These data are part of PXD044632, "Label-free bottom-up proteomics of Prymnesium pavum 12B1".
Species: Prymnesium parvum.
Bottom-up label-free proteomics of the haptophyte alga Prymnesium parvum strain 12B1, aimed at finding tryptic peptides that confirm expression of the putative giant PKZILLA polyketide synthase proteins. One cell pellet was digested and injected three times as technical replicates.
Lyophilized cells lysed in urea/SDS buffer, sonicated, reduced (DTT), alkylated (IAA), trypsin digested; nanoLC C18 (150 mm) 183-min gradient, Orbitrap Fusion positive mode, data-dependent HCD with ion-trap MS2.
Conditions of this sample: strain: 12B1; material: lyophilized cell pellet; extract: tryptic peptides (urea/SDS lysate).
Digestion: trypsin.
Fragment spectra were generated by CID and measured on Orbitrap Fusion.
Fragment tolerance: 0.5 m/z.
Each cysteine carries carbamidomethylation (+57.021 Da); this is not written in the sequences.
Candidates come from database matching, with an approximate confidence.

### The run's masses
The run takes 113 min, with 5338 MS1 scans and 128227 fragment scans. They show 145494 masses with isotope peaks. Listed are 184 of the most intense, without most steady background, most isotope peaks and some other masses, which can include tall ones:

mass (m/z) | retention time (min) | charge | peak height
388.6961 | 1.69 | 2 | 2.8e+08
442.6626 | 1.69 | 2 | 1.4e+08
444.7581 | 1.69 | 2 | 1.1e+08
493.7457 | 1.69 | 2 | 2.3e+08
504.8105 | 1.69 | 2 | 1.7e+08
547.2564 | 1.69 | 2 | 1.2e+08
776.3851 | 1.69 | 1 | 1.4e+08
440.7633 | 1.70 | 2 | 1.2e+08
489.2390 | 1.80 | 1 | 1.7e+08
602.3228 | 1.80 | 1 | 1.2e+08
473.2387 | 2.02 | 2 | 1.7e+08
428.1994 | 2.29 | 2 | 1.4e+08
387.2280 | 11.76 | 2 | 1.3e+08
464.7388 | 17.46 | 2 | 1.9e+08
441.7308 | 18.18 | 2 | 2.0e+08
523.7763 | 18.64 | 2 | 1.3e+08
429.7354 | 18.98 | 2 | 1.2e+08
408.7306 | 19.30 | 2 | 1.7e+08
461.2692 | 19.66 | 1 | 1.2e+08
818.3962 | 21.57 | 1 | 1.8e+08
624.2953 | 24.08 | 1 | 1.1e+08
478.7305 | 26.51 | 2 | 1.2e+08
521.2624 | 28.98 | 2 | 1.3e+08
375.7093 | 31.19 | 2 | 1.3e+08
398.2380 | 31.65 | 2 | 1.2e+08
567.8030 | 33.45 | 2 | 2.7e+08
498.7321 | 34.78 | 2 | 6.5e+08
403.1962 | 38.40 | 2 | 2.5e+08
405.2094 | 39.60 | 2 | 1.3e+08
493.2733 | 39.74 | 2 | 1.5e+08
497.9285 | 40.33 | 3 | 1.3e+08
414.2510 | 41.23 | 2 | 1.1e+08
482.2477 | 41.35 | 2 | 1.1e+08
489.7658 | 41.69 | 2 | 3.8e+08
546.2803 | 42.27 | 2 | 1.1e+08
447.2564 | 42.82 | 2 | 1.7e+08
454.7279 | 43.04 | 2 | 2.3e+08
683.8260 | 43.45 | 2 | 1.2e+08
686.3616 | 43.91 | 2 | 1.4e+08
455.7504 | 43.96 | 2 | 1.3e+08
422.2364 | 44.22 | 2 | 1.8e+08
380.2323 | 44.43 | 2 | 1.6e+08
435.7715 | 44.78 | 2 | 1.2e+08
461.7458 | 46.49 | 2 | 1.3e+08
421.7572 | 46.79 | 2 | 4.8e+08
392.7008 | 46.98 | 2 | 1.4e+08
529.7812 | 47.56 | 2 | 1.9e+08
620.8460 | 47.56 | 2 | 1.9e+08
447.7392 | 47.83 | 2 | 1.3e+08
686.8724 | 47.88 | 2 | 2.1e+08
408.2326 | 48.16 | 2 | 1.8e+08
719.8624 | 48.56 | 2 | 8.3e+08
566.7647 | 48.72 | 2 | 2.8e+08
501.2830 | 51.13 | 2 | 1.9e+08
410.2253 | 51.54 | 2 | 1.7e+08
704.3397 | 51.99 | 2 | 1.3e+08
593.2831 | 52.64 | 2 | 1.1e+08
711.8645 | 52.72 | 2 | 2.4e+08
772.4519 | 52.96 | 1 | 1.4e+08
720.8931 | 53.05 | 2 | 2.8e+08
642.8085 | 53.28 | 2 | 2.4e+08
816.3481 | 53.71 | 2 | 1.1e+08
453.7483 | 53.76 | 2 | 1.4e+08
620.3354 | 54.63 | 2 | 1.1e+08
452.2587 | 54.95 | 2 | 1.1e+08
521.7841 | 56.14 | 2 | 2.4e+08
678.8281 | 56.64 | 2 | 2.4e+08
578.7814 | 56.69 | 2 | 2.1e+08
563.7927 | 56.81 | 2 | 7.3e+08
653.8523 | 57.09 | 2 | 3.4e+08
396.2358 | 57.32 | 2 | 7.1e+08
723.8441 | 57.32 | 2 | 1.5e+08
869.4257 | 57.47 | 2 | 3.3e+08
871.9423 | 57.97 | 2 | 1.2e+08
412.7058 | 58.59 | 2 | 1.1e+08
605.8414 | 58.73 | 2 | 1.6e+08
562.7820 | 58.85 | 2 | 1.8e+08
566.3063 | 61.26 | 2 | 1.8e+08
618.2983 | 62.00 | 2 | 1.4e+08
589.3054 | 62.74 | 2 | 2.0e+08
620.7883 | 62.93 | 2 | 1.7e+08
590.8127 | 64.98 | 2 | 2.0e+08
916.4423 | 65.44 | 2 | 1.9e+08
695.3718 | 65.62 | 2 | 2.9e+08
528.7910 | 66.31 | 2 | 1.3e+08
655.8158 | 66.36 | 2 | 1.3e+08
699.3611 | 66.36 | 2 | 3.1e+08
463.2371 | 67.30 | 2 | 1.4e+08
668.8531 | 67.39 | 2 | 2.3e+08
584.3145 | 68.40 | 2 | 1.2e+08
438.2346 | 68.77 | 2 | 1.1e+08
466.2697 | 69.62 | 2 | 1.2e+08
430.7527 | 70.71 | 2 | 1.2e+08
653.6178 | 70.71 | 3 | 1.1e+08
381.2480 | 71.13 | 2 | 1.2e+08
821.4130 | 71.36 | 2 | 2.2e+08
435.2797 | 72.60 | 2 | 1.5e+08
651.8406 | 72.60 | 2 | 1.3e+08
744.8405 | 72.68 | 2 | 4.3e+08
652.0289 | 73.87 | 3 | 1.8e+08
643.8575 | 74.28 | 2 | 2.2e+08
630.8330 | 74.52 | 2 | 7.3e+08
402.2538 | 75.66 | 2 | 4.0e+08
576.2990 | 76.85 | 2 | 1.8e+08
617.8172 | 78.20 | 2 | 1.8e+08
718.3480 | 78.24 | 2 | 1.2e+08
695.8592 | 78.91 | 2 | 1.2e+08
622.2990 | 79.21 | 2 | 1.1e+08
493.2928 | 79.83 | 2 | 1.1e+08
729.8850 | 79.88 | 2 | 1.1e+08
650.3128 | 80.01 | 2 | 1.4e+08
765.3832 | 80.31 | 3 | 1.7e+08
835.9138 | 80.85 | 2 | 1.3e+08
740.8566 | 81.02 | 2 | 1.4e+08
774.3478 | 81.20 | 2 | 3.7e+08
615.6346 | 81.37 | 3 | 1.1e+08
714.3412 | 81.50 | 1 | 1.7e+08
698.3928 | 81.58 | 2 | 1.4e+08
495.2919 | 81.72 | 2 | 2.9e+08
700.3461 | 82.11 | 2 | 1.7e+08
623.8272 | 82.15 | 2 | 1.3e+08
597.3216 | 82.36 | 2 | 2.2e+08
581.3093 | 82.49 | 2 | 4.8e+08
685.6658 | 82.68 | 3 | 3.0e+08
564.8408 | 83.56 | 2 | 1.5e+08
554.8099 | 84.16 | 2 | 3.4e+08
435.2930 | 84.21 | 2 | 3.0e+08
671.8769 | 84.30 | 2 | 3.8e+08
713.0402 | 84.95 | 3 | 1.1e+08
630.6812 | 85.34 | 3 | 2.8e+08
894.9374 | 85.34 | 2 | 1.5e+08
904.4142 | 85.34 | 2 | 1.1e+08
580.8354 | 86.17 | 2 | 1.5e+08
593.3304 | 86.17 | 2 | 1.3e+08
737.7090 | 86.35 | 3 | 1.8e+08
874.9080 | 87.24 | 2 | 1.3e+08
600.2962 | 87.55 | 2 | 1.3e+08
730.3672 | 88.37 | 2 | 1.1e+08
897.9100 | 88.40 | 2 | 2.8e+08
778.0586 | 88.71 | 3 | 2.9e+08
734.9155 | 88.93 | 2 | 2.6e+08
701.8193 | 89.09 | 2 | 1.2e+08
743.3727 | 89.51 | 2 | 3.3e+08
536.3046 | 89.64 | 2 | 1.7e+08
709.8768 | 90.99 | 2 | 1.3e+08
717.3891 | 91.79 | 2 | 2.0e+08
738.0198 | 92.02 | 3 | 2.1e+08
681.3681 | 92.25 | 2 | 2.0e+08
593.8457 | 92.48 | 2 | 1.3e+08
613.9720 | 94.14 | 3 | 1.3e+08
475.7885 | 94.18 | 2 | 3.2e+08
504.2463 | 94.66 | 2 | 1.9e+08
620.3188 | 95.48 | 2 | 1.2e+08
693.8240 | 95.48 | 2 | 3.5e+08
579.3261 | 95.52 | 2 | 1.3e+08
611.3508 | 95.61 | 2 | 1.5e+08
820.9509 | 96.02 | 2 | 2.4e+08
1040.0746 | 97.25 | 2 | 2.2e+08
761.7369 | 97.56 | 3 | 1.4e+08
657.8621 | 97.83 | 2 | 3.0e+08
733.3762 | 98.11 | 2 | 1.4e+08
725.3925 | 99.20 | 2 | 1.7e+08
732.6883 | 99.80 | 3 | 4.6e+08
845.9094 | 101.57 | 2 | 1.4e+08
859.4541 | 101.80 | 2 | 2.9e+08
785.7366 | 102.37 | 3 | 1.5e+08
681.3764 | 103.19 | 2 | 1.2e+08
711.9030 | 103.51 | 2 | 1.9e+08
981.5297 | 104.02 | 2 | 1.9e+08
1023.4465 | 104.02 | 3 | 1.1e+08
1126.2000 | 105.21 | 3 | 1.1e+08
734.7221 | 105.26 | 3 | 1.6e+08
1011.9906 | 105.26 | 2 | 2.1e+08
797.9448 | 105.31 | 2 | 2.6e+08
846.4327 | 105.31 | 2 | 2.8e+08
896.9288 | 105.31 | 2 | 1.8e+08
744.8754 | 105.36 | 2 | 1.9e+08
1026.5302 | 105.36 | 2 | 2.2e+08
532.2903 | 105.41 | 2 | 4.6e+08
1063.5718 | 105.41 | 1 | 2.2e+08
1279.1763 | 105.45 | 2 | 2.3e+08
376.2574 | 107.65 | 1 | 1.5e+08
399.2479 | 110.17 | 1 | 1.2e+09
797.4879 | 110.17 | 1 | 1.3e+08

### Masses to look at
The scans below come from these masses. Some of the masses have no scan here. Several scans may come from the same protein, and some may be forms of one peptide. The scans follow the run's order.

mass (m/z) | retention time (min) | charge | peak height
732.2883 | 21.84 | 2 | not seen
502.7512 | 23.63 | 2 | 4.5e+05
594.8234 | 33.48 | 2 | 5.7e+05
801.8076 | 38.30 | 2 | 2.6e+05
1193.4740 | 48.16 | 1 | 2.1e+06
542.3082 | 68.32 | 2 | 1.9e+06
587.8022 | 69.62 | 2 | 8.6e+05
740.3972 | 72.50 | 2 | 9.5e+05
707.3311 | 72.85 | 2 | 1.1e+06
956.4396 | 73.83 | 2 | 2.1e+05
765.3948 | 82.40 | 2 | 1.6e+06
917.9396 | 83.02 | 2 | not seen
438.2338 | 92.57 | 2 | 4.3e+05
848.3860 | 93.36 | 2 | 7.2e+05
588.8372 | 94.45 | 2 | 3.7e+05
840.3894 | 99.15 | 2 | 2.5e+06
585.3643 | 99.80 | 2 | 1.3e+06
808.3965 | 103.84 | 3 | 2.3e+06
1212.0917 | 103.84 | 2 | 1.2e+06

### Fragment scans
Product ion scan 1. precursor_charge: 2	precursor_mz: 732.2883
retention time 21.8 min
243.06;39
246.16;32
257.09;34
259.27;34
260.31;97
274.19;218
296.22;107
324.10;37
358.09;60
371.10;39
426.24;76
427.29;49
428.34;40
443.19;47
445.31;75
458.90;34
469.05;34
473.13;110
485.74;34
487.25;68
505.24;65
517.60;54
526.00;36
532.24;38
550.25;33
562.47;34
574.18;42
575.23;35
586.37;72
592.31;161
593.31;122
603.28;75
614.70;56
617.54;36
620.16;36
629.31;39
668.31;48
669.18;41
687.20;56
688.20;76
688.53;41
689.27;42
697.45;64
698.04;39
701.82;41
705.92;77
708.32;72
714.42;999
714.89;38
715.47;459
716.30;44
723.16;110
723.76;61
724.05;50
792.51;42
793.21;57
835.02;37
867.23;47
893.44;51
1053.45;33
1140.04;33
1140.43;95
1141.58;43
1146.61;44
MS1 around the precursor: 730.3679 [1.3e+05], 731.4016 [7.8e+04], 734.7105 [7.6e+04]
Annotated peaks: 592.31 y6; 723.16 precursor-18^2; 296.22 a2; 1140.43 y11; 487.25 y5-18; 505.24 y5; 893.44 y9; 1141.58 y11 iso1; 574.18 y6-18; 324.10 b2; 1053.45 y10
Putative peptide: CYSCTAESGETAK
Est. probability: 90%
Other possibilities: none in contention
Protein: Fibronectin type-III domain-containing protein (AB1Y20_010604, A0AB34IQ79)

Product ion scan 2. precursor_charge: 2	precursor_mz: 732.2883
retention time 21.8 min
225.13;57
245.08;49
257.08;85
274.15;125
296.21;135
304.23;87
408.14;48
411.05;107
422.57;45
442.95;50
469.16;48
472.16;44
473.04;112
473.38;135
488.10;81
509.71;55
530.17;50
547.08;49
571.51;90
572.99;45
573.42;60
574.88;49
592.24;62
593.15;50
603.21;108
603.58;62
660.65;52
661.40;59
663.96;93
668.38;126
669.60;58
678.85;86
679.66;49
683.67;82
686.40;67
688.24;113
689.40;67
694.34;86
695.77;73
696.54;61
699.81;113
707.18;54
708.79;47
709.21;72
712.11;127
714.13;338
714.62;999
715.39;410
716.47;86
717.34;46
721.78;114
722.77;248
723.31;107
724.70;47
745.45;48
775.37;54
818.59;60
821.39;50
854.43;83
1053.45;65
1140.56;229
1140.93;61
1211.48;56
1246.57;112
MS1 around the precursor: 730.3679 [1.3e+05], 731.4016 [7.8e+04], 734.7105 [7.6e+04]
Annotated peaks: 1140.56 y11; 296.21 a2; 1246.57 b11; 723.31 precursor-18^2; 411.05 b3; 854.43 b7-18; 1053.45 y10; 775.37 y8-17
Putative peptide: CYSCTAESGETAK
Est. probability: 90%
Other possibilities: none in contention
Protein: Fibronectin type-III domain-containing protein (AB1Y20_010604, A0AB34IQ79)

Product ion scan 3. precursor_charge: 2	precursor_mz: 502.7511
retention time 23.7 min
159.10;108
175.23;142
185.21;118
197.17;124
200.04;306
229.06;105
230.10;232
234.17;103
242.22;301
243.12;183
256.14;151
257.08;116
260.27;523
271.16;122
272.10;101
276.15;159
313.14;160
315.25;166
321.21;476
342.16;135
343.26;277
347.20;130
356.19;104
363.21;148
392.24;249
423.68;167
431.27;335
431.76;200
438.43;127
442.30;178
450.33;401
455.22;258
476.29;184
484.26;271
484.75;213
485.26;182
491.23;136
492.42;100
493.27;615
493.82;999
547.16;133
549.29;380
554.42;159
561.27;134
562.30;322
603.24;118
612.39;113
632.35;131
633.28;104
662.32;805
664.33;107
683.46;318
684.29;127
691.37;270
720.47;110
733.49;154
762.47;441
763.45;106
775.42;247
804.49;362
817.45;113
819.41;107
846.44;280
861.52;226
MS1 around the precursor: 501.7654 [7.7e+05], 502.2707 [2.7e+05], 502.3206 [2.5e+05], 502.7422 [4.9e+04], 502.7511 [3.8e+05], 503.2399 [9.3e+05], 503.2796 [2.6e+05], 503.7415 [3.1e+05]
Annotated peaks: 493.82 precursor-18^2; 662.32 y6; 846.44 y8; 343.26 b4; 775.42 y7; 230.10 b3; 476.29 y4; 315.25 a4; 276.15 y2; 175.23 y1; 547.16 y5; 347.20 y3; 159.10 b2
Putative peptide: SAAIDAEATR
Est. probability: 99%
Other possibilities: none in contention
Protein: Uncharacterized protein (AB1Y20_023192, A0AB34JG11)

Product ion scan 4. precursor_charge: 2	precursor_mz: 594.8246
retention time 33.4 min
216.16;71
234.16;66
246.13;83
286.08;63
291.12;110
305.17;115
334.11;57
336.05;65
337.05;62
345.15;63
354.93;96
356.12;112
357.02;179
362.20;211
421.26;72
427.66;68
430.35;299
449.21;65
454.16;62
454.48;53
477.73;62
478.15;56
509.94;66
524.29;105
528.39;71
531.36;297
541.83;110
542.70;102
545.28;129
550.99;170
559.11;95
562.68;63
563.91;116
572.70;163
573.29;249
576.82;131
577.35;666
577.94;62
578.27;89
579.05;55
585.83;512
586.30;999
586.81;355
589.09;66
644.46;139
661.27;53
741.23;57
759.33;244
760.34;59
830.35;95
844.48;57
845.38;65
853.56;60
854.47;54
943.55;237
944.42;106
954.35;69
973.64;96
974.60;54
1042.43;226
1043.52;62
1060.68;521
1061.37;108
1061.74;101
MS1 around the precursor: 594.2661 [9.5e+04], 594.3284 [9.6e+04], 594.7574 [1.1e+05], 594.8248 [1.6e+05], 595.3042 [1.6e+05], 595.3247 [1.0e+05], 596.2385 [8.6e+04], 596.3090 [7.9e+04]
Annotated peaks: 586.30 precursor-18^2; 1060.68 y10; 430.35 y4; 759.33 b7; 943.55 b9; 1042.43 b10; 644.46 y6 or b6; 545.28 y5 or b5; 944.42 b9 iso1; 973.64 y9; 830.35 b8; 246.13 y2; 216.16 b2; 345.15 b3; 760.34 b7 iso1; 844.48 y8; 974.60 y9 iso1
Putative peptide: KSEAEVDAIVK
Est. probability: 99%
Other possibilities: none in contention
Protein: Ribosome recycling factor domain-containing protein (AB1Y20_008078, A0AB34IVU5)

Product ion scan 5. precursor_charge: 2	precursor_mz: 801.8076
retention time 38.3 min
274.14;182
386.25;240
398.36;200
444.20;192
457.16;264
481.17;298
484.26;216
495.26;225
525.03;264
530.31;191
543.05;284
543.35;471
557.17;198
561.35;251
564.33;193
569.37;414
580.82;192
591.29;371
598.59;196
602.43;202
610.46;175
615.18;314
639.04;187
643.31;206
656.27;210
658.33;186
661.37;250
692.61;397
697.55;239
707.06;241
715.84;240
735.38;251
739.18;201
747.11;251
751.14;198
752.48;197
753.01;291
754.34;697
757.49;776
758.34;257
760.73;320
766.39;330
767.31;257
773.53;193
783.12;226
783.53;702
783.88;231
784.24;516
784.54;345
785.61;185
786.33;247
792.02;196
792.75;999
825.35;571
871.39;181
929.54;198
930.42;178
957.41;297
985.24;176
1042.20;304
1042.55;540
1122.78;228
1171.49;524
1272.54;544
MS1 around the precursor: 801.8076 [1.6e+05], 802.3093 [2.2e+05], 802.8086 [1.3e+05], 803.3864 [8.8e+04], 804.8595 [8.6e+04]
Annotated peaks: 792.75 precursor-18^2; 754.34 y6; 825.35 y7; 1272.54 y11; 1042.55 y9; 1171.49 y10; 481.17 y4; 561.35 b6; 715.84 y13^2; 773.53 y14^2
Putative peptide: GDSATEGCASWCSSK
Est. probability: 99%
Other possibilities: none in contention
Protein: Uncharacterized protein (AB1Y20_023192, A0AB34JG11)

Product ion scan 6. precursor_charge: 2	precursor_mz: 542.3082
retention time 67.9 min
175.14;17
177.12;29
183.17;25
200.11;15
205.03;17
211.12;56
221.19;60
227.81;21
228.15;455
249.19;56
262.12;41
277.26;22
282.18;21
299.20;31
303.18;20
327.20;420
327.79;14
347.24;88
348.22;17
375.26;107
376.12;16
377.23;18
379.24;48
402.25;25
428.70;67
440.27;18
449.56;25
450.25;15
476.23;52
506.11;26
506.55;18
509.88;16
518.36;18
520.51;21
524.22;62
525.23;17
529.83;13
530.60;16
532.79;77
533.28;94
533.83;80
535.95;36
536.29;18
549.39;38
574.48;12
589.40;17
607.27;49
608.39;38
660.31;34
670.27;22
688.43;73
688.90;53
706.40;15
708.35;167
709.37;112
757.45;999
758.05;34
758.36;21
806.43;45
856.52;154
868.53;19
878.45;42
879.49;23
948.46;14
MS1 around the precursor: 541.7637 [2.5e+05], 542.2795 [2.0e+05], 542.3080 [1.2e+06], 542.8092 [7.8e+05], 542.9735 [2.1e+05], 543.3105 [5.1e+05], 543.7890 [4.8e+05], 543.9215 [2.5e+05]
Annotated peaks: 757.45 y7; 228.15 b2; 327.20 b3; 856.52 y8; 375.26 y3; 533.28 precursor-18^2; 211.12 b2-17; 476.23 y4; 379.24 y7^2; 608.39 b6; 660.31 y6; 299.20 a3; 175.14 y1; 376.12 y3 iso1
Putative peptide: LNVPALTAER
Est. probability: 99%
Other possibilities: none in contention
Protein: Ribosome recycling factor domain-containing protein (AB1Y20_008078, A0AB34IVU5)

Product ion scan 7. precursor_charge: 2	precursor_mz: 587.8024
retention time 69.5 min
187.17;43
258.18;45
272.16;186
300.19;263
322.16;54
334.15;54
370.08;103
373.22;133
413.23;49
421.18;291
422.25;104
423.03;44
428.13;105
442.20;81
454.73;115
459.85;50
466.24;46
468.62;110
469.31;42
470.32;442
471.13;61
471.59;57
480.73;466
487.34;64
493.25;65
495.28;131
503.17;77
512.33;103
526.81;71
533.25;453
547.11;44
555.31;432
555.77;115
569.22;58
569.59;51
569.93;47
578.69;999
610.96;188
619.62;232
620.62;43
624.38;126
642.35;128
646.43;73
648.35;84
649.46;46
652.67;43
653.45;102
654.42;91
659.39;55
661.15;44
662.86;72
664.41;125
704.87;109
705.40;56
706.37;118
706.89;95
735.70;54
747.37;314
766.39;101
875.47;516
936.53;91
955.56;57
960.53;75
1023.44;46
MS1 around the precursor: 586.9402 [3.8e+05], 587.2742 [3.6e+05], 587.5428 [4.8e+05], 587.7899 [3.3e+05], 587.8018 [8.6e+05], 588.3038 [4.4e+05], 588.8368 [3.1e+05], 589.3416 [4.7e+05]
Annotated peaks: 578.69 precursor-18^2; 875.47 y7; 533.25 y4; 747.37 y6; 300.19 b2; 272.16 y2 or a2; 373.22 y3; 642.35 b5; 624.38 b5-18; 428.13 b3; 512.33 b4-17; 646.43 y5
Putative peptide: LWQTLCTPR
Est. probability: 99%
Other possibilities: none in contention
Protein: DUF3419 family protein (AB1Y20_011509, A0AB34IK01)

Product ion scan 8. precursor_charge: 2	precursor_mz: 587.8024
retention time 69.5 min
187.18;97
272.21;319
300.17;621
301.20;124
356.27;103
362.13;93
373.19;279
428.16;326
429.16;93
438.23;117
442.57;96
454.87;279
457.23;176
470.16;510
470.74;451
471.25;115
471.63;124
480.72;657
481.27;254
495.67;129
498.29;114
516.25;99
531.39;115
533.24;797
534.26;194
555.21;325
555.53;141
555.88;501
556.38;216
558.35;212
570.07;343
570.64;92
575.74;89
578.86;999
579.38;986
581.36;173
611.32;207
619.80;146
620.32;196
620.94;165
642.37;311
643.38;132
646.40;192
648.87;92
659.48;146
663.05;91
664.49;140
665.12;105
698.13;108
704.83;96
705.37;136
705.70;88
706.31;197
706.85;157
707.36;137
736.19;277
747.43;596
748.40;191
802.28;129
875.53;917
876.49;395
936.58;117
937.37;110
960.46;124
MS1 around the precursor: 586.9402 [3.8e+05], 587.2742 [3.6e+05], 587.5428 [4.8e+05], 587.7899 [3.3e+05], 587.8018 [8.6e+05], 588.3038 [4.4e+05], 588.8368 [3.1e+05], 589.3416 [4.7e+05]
The same precursor as scan 7 and at about the same time. The peaks in common include that scan's b2, b3, b5, y3, y4, y5, y6 and y7.
Annotated peaks: 578.86 precursor-18^2; 875.53 y7; 533.24 y4; 300.17 b2; 747.43 y6; 876.49 y7 iso1; 428.16 b3; 272.21 y2 or a2; 642.37 b5; 373.19 y3; 534.26 y4 iso1; 646.40 y5; 748.40 y6 iso1; 643.38 b5 iso1; 438.23 y7^2; 531.39 y8^2; 516.25 y4-17; 429.16 b3 iso1
Putative peptide: LWQTLCTPR
Est. probability: 99%
Other possibilities: none in contention
Protein: DUF3419 family protein (AB1Y20_011509, A0AB34IK01)

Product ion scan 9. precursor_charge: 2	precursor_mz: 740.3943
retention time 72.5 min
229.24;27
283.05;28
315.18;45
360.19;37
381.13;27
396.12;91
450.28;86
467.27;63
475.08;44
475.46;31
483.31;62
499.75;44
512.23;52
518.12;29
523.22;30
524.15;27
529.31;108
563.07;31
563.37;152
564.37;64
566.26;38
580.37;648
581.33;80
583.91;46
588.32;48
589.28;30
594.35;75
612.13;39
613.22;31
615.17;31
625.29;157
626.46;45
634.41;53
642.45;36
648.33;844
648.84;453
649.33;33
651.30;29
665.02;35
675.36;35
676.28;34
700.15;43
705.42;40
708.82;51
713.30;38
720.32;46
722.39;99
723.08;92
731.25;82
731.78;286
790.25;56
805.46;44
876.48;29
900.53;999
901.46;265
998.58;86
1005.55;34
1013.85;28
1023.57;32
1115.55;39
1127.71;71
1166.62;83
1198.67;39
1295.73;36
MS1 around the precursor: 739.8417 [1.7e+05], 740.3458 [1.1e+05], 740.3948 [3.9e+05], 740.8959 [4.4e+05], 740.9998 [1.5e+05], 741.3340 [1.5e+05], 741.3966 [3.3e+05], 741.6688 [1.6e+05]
Annotated peaks: 900.53 y8; 648.33 y12^2; 580.37 b6; 901.46 y8 iso1; 563.37 b6-17; 450.28 b5-17; 731.25 precursor-18^2; 581.33 b6 iso1; 1127.71 y10; 467.27 b5; 588.32 y5; 805.46 b8; 475.08 y4; 1198.67 y11; 1295.73 y12; 675.36 y6; 1005.55 b10; 229.24 y2-17
Putative peptide: ALPANIPQSINDAR
Est. probability: 99%
Other possibilities: none in contention
Protein: Ubiquinone biosynthesis protein (AB1Y20_015443, A0AB34K079)

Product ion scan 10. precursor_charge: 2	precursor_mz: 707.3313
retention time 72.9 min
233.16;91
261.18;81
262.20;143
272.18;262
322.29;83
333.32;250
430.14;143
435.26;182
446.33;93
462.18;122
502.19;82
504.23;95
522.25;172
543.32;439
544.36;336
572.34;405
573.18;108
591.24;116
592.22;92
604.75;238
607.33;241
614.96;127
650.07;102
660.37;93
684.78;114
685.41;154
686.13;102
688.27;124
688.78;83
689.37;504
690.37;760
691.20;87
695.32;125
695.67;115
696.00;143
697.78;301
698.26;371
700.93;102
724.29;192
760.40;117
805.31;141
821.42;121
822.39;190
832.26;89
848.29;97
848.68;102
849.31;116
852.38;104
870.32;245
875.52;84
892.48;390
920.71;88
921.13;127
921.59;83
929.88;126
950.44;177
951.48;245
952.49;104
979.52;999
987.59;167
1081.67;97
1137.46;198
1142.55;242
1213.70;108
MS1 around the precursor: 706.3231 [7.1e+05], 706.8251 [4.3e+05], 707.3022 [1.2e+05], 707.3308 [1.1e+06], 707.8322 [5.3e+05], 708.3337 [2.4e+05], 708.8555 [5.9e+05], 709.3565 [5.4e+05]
Annotated peaks: 979.52 y9; 690.37 y6; 892.48 y8; 698.26 precursor-18^2; 272.18 b3; 333.32 y3; 1142.55 y10; 607.33 y11^2; 724.29 b7; 435.26 b4; 950.44 b9-18; 522.25 b5; 262.20 y2; 805.31 y7; 821.42 b8; 591.24 b6-18; 1213.70 y11; 504.23 b5-18; 446.33 y4; 691.20 y6 iso1
Putative peptide: AEAYSSDPFLASR
Est. probability: 99%
Other possibilities: none in contention
Protein: adenosine deaminase (AB1Y20_019026, A0AB34JTG5)

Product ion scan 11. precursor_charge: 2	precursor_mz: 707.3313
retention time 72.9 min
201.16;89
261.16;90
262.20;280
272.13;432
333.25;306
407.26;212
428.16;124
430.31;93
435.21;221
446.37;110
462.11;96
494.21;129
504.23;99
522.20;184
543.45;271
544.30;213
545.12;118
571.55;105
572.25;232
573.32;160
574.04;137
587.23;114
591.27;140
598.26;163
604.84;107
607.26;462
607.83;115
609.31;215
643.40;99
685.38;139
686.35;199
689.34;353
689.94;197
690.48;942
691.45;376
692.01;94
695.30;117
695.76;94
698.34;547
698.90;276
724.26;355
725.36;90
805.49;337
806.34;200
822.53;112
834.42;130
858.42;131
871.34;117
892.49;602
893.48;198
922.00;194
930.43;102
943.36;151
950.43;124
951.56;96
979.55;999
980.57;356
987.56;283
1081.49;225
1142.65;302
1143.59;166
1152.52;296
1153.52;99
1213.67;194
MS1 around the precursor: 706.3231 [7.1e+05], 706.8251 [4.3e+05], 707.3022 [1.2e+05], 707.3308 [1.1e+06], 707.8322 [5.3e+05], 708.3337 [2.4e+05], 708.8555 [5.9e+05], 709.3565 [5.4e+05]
The same precursor as scan 10 and at about the same time. Shared peaks include that scan's y4, y6, y7, y8, y9, y10, y11 and y11^2.
Annotated peaks: 979.55 y9; 690.48 y6; 892.49 y8; 698.34 precursor-18^2; 607.26 y11^2; 272.13 b3; 691.45 y6 iso1; 980.57 y9 iso1; 724.26 b7; 805.49 y7; 333.25 y3; 1142.65 y10; 1152.52 b11; 262.20 y2; 1081.49 b10; 435.21 b4; 609.31 b6; 407.26 a4; 806.34 y7 iso1; 893.48 y8 iso1; 1213.67 y11; 522.20 b5; 1143.59 y10 iso1; 591.27 b6-18; 494.21 a5; 950.43 b9-18; 446.37 y4; 1153.52 b11 iso1; 504.23 b5-18; 951.56 b9-18 iso1; 725.36 b7 iso1; 201.16 b2
Putative peptide: AEAYSSDPFLASR
Est. probability: 99%
Other possibilities: none in contention
Protein: adenosine deaminase (AB1Y20_019026, A0AB34JTG5)

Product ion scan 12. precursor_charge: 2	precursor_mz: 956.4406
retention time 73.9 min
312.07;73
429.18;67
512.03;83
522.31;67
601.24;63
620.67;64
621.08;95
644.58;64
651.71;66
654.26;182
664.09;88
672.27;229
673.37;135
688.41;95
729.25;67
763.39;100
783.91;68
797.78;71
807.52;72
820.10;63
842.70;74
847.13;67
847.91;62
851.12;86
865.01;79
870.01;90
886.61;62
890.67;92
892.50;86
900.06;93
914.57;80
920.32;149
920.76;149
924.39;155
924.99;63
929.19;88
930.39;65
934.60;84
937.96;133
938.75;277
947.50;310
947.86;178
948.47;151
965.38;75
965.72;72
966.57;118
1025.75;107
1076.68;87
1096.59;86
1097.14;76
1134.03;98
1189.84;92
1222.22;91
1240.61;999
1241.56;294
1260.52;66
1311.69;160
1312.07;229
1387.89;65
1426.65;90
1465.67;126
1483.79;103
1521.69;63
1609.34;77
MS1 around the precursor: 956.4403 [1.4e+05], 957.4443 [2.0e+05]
Annotated peaks: 1240.61 y11; 1241.56 y11 iso1; 672.27 b6; 654.26 b6-18; 1311.69 y12; 1465.67 b13; 621.08 y11^2; 890.67 y7; 1426.65 y13; 965.38 b9; 429.18 y4-18; 601.24 b5
Putative peptide: EIDQDAPPVGQWESQGR
Est. probability: 90%
Other possibilities: none in contention
Protein: Methyltransferase FkbM domain-containing protein (AB1Y20_014452, A0AB34IH93)

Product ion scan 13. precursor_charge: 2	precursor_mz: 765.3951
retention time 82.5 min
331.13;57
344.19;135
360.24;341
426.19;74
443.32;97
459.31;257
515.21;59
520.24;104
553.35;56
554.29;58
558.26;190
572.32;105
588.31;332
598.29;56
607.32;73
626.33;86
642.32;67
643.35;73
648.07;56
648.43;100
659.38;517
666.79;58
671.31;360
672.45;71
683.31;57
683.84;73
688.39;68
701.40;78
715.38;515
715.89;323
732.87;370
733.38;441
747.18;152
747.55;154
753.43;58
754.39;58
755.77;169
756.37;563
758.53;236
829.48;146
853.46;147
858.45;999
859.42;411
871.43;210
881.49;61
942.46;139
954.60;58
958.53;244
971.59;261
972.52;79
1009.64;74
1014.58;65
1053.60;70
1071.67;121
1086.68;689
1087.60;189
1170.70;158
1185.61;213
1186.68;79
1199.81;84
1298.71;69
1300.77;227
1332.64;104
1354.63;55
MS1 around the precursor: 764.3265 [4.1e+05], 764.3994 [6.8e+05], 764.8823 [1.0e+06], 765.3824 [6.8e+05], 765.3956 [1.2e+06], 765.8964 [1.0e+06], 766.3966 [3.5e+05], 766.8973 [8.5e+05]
Annotated peaks: 1086.68 y11; 756.37 precursor-18^2; 659.38 y7; 360.24 y4; 588.31 y6; 459.31 y5; 958.53 y10; 758.53 y8; 1300.77 y13; 871.43 b8; 1087.60 y11 iso1; 1170.70 b11; 853.46 b8-18; 829.48 y9; 942.46 b9; 1071.67 b10; 572.32 b5; 1199.81 y12; 701.40 b6; 426.19 b4-18; 1053.60 b10-18; 1298.71 b13; 642.32 y7-17; 554.29 b5-18; 683.31 b6-18; 331.13 b3
Putative peptide: TQTLQEAVAEVGAGR
Est. probability: 99%
Other possibilities: none in contention
Protein: DUF3419 family protein (AB1Y20_011509, A0AB34IK01)

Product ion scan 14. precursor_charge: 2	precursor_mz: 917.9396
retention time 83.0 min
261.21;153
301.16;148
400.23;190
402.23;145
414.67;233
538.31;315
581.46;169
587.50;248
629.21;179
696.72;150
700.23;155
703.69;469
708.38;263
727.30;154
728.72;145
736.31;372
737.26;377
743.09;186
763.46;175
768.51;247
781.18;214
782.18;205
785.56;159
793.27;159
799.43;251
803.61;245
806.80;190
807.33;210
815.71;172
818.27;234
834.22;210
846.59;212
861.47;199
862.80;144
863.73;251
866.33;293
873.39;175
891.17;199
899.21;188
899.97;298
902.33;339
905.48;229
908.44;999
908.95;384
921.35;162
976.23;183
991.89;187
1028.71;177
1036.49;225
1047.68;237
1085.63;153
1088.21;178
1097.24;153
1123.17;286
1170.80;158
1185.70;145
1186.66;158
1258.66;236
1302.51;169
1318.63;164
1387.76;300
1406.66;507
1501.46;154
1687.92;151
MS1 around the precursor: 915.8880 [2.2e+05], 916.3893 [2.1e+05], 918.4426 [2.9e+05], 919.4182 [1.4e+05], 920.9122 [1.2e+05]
Annotated peaks: 908.44 precursor-18^2; 1406.66 y14; 703.69 y14^2; 538.31 y4; 799.43 b8; 1036.49 y10; 861.47 y17^2; 921.35 y9; 793.27 y7
Putative peptide: ILDSPSGEDGAAALAEYR
Est. probability: 70%
Other possibilities: none in contention
Protein: CENP-V/GFA domain-containing protein (AB1Y20_005121, A0AB34J5P2), if the peptide is right

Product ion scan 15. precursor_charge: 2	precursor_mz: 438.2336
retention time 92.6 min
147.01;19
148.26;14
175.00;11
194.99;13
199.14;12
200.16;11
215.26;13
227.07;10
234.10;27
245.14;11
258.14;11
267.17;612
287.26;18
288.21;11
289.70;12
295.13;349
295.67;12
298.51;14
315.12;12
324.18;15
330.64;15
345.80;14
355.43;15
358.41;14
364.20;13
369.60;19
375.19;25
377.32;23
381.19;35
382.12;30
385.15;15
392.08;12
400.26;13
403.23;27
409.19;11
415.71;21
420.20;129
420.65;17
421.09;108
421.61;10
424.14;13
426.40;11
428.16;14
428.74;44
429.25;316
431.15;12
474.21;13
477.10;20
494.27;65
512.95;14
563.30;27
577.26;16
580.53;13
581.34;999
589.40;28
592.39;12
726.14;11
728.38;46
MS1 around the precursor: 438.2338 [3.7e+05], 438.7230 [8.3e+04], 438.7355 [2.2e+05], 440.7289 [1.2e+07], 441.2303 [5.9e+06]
Annotated peaks: 581.34 y5; 267.17 a2; 295.13 b2; 429.25 precursor-18^2; 494.27 y4; 728.38 y6; 381.19 y3; 382.12 b3; 234.10 y2; 563.30 y5-18
Putative peptide: FFSIFSK
Est. probability: 99%
Other possibilities: none in contention
Protein: Uncharacterized protein (AB1Y20_003575, A0AB34J6Z0)

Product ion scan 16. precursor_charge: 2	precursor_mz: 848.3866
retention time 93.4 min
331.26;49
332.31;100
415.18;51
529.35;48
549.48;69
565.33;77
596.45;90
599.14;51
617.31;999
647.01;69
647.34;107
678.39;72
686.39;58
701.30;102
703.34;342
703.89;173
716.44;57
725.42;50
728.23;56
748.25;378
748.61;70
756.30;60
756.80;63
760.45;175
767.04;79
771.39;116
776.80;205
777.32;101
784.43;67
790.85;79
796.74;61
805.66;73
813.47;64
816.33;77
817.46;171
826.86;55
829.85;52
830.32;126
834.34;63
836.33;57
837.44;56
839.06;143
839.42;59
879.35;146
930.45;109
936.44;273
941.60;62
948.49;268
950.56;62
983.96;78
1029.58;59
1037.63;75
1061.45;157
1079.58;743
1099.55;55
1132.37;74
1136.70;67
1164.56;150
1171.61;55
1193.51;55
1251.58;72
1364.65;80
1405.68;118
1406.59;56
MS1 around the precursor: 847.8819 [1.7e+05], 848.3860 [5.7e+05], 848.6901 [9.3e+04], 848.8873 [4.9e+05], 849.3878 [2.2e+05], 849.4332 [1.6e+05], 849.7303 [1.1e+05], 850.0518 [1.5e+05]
Annotated peaks: 617.31 y6; 1079.58 b10; 748.25 y7; 936.44 y9; 948.49 b9; 760.45 b7; 817.46 b8; 1061.45 b10-18; 1164.56 y11; 879.35 y8; 930.45 b9-18; 647.34 b6; 332.31 b3; 1364.65 y13; 1251.58 y12; 839.42 precursor-18^2; 415.18 y4-18
Putative peptide: ALM[Oxidation]LSDLGMMPSNDGK
Est. probability: 99%
Other possibilities: none in contention
Protein: Ribosome recycling factor domain-containing protein (AB1Y20_008078, A0AB34IVU5)

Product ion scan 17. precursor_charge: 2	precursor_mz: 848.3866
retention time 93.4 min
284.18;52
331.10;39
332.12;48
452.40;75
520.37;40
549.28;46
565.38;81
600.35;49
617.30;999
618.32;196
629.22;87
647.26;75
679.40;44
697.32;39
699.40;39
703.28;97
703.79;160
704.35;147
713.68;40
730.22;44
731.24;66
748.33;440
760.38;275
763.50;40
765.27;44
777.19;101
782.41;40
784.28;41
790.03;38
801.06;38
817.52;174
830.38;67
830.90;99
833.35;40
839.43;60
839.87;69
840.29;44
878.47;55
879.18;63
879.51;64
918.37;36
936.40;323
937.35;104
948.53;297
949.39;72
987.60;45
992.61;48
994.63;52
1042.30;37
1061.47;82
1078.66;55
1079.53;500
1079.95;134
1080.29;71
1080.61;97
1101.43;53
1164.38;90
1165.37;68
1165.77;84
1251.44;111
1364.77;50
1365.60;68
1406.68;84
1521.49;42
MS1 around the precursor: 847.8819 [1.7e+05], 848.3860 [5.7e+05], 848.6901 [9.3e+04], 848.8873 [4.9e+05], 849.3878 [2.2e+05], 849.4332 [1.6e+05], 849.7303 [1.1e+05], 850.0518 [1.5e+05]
Same precursor as scan 16 and at about the same time. Shared peaks include that scan's b10, y6, y7, y8, y9, y11, y12 and y13.
Annotated peaks: 617.30 y6; 1079.53 b10; 748.33 y7; 936.40 y9; 948.53 b9; 760.38 b7; 618.32 y6 iso1; 817.52 b8; 1251.44 y12; 937.35 y9 iso1; 1164.38 y11; 629.22 b6-18; 1061.47 b10-18; 647.26 b6; 949.39 b9 iso1; 1165.37 y11 iso1; 731.24 y7-17; 879.51 y8; 839.43 precursor-18^2; 1364.77 y13; 600.35 y6-17; 332.12 b3; 730.22 y7-18; 520.37 y5; 918.37 y9-18
Putative peptide: ALM[Oxidation]LSDLGMMPSNDGK
Est. probability: 99%
Other possibilities: none in contention
Protein: Ribosome recycling factor domain-containing protein (AB1Y20_008078, A0AB34IVU5)

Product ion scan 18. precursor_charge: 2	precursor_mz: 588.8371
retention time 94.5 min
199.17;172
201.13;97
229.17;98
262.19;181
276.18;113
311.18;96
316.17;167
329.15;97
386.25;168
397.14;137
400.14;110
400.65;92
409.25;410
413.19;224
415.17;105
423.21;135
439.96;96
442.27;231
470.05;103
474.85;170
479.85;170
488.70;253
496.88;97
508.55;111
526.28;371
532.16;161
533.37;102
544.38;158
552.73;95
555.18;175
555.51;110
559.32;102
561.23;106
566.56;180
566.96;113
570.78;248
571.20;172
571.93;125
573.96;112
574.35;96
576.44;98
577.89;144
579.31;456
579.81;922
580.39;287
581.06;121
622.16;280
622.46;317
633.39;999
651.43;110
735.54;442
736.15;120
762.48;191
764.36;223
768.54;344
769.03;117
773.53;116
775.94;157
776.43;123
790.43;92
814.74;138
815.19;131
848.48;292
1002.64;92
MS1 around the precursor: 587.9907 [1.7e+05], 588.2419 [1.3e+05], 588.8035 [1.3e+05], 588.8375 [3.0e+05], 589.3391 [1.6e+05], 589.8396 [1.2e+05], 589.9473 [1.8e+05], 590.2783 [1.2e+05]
Annotated peaks: 579.81 precursor-18^2; 735.54 y6; 409.25 y3; 768.54 b7; 622.46 y5; 848.48 y7; 442.27 b4; 262.19 y2; 555.51 b5; 651.43 b6-18; 201.13 b2; 329.15 b3; 311.18 b3-18; 1002.64 b9
Putative peptide: LSQLLNVFSR
Est. probability: 99%
Other possibilities: none in contention
Protein: Uncharacterized protein (AB1Y20_015446, A0AB34K1F9)

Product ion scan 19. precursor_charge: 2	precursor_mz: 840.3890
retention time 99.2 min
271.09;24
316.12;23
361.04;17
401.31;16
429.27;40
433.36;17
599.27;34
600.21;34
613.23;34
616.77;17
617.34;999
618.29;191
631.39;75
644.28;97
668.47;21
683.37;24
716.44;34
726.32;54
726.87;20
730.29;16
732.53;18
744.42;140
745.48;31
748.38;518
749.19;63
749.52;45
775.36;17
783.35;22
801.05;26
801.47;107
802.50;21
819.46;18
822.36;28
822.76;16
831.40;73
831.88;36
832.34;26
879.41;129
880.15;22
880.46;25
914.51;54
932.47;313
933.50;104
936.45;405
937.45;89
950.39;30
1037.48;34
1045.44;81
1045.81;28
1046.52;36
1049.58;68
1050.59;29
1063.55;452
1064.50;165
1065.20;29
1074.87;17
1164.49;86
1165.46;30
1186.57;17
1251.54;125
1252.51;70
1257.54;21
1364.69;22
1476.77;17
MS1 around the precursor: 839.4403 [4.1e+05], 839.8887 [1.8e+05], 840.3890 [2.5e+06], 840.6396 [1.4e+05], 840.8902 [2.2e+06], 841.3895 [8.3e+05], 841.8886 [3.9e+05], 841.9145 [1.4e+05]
Relative to scan 16, the neutral mass is about 16.00 Da lighter. Recurring here: scan 16's y6, y7, y8, y9, y11, y12 and y13. Moved by the same mass: that scan's b3 to 316.12, b6 to 631.39, b7 to 744.42, b8 to 801.47, b9 to 932.47.
Annotated peaks: 617.34 y6; 748.38 y7; 1063.55 b10; 936.45 y9; 932.47 b9; 618.29 y6 iso1; 1064.50 b10 iso1; 744.42 b7; 879.41 y8; 1251.54 y12; 801.47 b8; 933.50 b9 iso1; 937.45 y9 iso1; 1164.49 y11; 1045.44 b10-18; 631.39 b6; 831.40 precursor-18^2; 1252.51 y12 iso1; 1049.58 y10; 749.19 y7 iso1; 914.51 b9-18; 726.32 b7-18; 429.27 b4; 599.27 y6-18; 716.44 a7; 613.23 b6-18; 745.48 b7 iso1; 1165.46 y11 iso1; 1050.59 y10 iso1; 316.12 b3; 1364.69 y13; 802.50 b8 iso1; 1476.77 b14; 401.31 a4
Putative peptide: ALMLSDLGMMPSNDGK
Est. probability: 99%
Other possibilities: none in contention
Protein: Ribosome recycling factor domain-containing protein (AB1Y20_008078, A0AB34IVU5)

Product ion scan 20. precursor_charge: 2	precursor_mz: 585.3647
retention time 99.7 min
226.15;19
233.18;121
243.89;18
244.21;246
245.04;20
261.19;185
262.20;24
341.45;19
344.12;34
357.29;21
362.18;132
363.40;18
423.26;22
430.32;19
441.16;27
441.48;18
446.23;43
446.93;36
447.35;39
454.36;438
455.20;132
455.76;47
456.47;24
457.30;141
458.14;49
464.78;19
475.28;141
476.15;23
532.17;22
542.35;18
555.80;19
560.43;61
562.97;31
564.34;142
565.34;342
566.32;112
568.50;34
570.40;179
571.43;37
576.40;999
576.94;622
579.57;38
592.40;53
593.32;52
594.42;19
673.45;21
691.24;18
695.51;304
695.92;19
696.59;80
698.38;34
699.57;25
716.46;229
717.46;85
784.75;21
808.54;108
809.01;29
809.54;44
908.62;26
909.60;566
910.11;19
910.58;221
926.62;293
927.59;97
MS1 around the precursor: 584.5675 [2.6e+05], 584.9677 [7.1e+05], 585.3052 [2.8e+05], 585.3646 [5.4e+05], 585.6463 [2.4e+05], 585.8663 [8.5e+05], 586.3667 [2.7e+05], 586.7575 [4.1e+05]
Annotated peaks: 576.40 precursor-18^2; 909.60 y8; 454.36 y4; 565.34 y5-17; 695.51 y6; 926.62 b8; 244.21 y2; 716.46 b6; 261.19 b2; 570.40 b5-18; 564.34 y5-18; 475.28 b4; 457.30 b4-18; 362.18 b3; 455.20 y4 iso1; 233.18 a2; 566.32 y5-17 iso1; 808.54 y7; 927.59 b8 iso1; 717.46 b6 iso1; 560.43 a5; 458.14 b4-18 iso1; 571.43 b5-18 iso1; 698.38 b6-18; 344.12 b3-18; 908.62 b8-18; 476.15 b4 iso1; 357.29 y3
Putative peptide: LFTLLQPLPK
Est. probability: 99%
Other possibilities: none in contention
Protein: adenosine deaminase (AB1Y20_019026, A0AB34JTG5)

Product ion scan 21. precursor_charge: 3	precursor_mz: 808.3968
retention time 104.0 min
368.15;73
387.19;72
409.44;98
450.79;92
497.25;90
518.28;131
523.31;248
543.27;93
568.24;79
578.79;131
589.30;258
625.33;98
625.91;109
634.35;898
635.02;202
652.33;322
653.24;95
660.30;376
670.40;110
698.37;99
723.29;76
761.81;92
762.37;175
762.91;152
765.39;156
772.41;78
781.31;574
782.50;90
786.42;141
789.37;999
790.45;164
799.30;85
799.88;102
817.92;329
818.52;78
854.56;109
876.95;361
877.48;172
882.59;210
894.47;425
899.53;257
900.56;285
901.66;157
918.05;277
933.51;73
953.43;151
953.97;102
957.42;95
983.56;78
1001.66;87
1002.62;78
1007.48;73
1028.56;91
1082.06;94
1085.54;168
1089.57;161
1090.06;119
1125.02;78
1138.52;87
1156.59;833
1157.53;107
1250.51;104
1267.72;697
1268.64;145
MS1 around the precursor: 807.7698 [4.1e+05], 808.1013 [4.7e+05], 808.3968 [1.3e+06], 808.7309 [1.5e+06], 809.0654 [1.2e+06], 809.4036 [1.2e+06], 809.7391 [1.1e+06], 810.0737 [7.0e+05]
Annotated peaks: 789.37 b8; 634.35 y10^2 or y5-18; 1156.59 b13; 1267.72 y10; 781.31 y6; 894.47 y7; 660.30 b7; 817.92 y15^2; 652.33 y5; 918.05 y17^2; 589.30 b6; 523.31 y4; 882.59 y16^2; 877.48 b18-18^2 or y7-17; 1085.54 b12; 790.45 b8 iso1; 1089.57 b21^2; 765.39 b16^2; 953.43 y18^2; 1268.64 y10 iso1; 578.79 b13^2; 518.28 b5; 1157.53 b13 iso1; 698.37 y12^2; 653.24 y5 iso1; 957.42 b10; 1082.06 y21^2; 543.27 b12^2; 1028.56 b11; 782.50 y6 iso1; 1138.52 y22^2 or b13-18; 772.41 b8-17; 1125.02 b22^2; 1007.48 y8
Putative peptide: FIDAAAAEPAAGAPYLLEENYAR
Est. probability: 99%
Other possibilities: none in contention
Protein: DUF3419 family protein (AB1Y20_011509, A0AB34IK01)

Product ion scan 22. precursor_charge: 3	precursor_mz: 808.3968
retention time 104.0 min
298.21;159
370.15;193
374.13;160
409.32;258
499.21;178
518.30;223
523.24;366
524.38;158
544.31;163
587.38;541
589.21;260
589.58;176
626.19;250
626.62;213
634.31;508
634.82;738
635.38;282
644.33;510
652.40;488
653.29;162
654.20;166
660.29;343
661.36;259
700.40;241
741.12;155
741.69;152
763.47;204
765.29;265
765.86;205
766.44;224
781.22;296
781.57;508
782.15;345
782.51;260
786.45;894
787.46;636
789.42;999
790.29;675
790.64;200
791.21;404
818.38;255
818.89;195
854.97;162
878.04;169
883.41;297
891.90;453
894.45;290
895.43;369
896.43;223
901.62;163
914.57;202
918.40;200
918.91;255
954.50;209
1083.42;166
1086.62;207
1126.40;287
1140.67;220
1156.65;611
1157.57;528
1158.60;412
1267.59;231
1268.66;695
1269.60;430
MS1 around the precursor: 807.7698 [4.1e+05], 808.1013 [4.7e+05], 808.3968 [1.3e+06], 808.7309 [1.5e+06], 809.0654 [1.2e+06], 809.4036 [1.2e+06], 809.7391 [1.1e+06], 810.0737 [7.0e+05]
The same precursor as scan 21 and at about the same time. The peaks in common include scan 21's b16^2, y4, y5, y6, y7, y10, y15^2 and y17^2.
Annotated peaks: 789.42 b8; 1156.65 b13; 1157.57 b13 iso1; 781.57 y6; 634.31 y10^2 or y5-18; 652.40 y5; 523.24 y4; 660.29 b7; 894.45 y7; 765.29 b16^2; 589.21 b6; 409.32 y3; 818.38 y15^2; 1267.59 y10; 518.30 b5; 918.40 y17^2; 653.29 y5 iso1; 524.38 y4 iso1
Putative peptide: FIDAAAAEPAAGAPYLLEENYAR
Est. probability: 90%
Other possibilities: none in contention
Protein: DUF3419 family protein (AB1Y20_011509, A0AB34IK01)

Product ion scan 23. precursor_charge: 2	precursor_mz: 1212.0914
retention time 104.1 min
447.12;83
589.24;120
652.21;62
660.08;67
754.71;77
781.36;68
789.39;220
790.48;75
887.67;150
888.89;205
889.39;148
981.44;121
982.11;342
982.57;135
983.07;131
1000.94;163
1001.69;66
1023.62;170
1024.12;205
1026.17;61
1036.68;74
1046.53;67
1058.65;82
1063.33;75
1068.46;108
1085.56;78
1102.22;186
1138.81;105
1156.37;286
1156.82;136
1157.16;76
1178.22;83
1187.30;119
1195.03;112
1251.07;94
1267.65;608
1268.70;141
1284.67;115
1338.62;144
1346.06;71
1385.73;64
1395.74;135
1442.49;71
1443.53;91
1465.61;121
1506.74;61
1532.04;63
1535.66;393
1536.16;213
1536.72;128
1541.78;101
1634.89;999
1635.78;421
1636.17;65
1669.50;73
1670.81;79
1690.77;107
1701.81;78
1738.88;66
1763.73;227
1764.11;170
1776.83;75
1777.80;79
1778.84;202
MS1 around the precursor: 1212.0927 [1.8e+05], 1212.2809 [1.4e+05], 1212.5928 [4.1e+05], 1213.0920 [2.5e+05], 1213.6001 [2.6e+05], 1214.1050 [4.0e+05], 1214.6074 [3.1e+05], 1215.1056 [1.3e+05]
Same neutral mass as scan 21, in a different charge state and at about the same time. Recurring here: that scan's b6, b8, b12, b13, y5, y6 and y10.
Annotated peaks: 1634.89 y15; 1267.65 y10; 1635.78 y15 iso1; 1156.37 b13; 1763.73 y16; 789.39 b8; 1338.62 y11; 1268.70 y10 iso1; 1395.74 y12; 589.24 b6; 1138.81 y22^2; 447.12 b4; 1085.56 b12; 790.48 b8 iso1; 781.36 y6; 652.21 y5
Putative peptide: FIDAAAAEPAAGAPYLLEENYAR
Est. probability: 99%
Other possibilities: none in contention
Protein: DUF3419 family protein (AB1Y20_011509, A0AB34IK01)

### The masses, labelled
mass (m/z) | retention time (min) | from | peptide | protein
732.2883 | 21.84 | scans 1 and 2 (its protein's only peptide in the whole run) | CYSCTAESGETAK | Fibronectin type-III domain-containing protein (A0AB34IQ79) (rests on one peptide)
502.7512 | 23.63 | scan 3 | SAAIDAEATR | Uncharacterized protein (A0AB34JG11)
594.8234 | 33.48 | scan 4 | KSEAEVDAIVK | Ribosome recycling factor domain-containing protein (A0AB34IVU5)
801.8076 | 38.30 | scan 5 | GDSATEGCASWCSSK | Uncharacterized protein (A0AB34JG11)
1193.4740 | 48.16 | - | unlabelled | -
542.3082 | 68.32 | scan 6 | LNVPALTAER | Ribosome recycling factor domain-containing protein (A0AB34IVU5)
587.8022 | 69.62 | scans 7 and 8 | LWQTLCTPR | DUF3419 family protein (A0AB34IK01)
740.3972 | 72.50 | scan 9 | ALPANIPQSINDAR | Ubiquinone biosynthesis protein (A0AB34K079)
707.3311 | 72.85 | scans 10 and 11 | AEAYSSDPFLASR | adenosine deaminase (A0AB34JTG5)
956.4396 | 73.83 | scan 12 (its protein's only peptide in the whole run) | EIDQDAPPVGQWESQGR | Methyltransferase FkbM domain-containing protein (A0AB34IH93) (rests on one peptide)
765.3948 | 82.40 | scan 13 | TQTLQEAVAEVGAGR | DUF3419 family protein (A0AB34IK01)
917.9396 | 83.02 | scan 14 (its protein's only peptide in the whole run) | ILDSPSGEDGAAALAEYR (uncertain) | CENP-V/GFA domain-containing protein (A0AB34J5P2), if the peptide is right (rests on one peptide)
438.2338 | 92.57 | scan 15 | FFSIFSK | Uncharacterized protein (A0AB34J6Z0)
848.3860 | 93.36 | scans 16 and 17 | ALM[Oxidation]LSDLGMMPSNDGK | Ribosome recycling factor domain-containing protein (A0AB34IVU5)
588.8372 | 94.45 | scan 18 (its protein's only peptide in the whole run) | LSQLLNVFSR | Uncharacterized protein (A0AB34K1F9) (rests on one peptide)
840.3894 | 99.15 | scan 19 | ALMLSDLGMMPSNDGK | Ribosome recycling factor domain-containing protein (A0AB34IVU5)
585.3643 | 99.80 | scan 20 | LFTLLQPLPK | adenosine deaminase (A0AB34JTG5)
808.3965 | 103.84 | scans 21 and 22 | FIDAAAAEPAAGAPYLLEENYAR | DUF3419 family protein (A0AB34IK01)
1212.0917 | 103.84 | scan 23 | FIDAAAAEPAAGAPYLLEENYAR | DUF3419 family protein (A0AB34IK01)

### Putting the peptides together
- Scans 3 and 5: 2 peptides of Uncharacterized protein (AB1Y20_023192, A0AB34JG11). These scans cover residues 94-108 and 497-506 of its 540 residues.
- Scans 4, 6, 16, 17 and 19: 3 peptides of Ribosome recycling factor domain-containing protein (AB1Y20_008078, A0AB34IVU5). These scans cover residues 132-147, 151-160 and 216-226 of its 235 residues.
- Scans 7, 8, 13, 21, 22 and 23: 3 peptides of DUF3419 family protein (AB1Y20_011509, A0AB34IK01). These scans cover residues 204-212, 271-293 and 305-319 of its 398 residues.
- Scans 10, 11 and 20: 2 peptides of adenosine deaminase (AB1Y20_019026, A0AB34JTG5). These scans cover residues 53-65 and 79-88 of its 492 residues.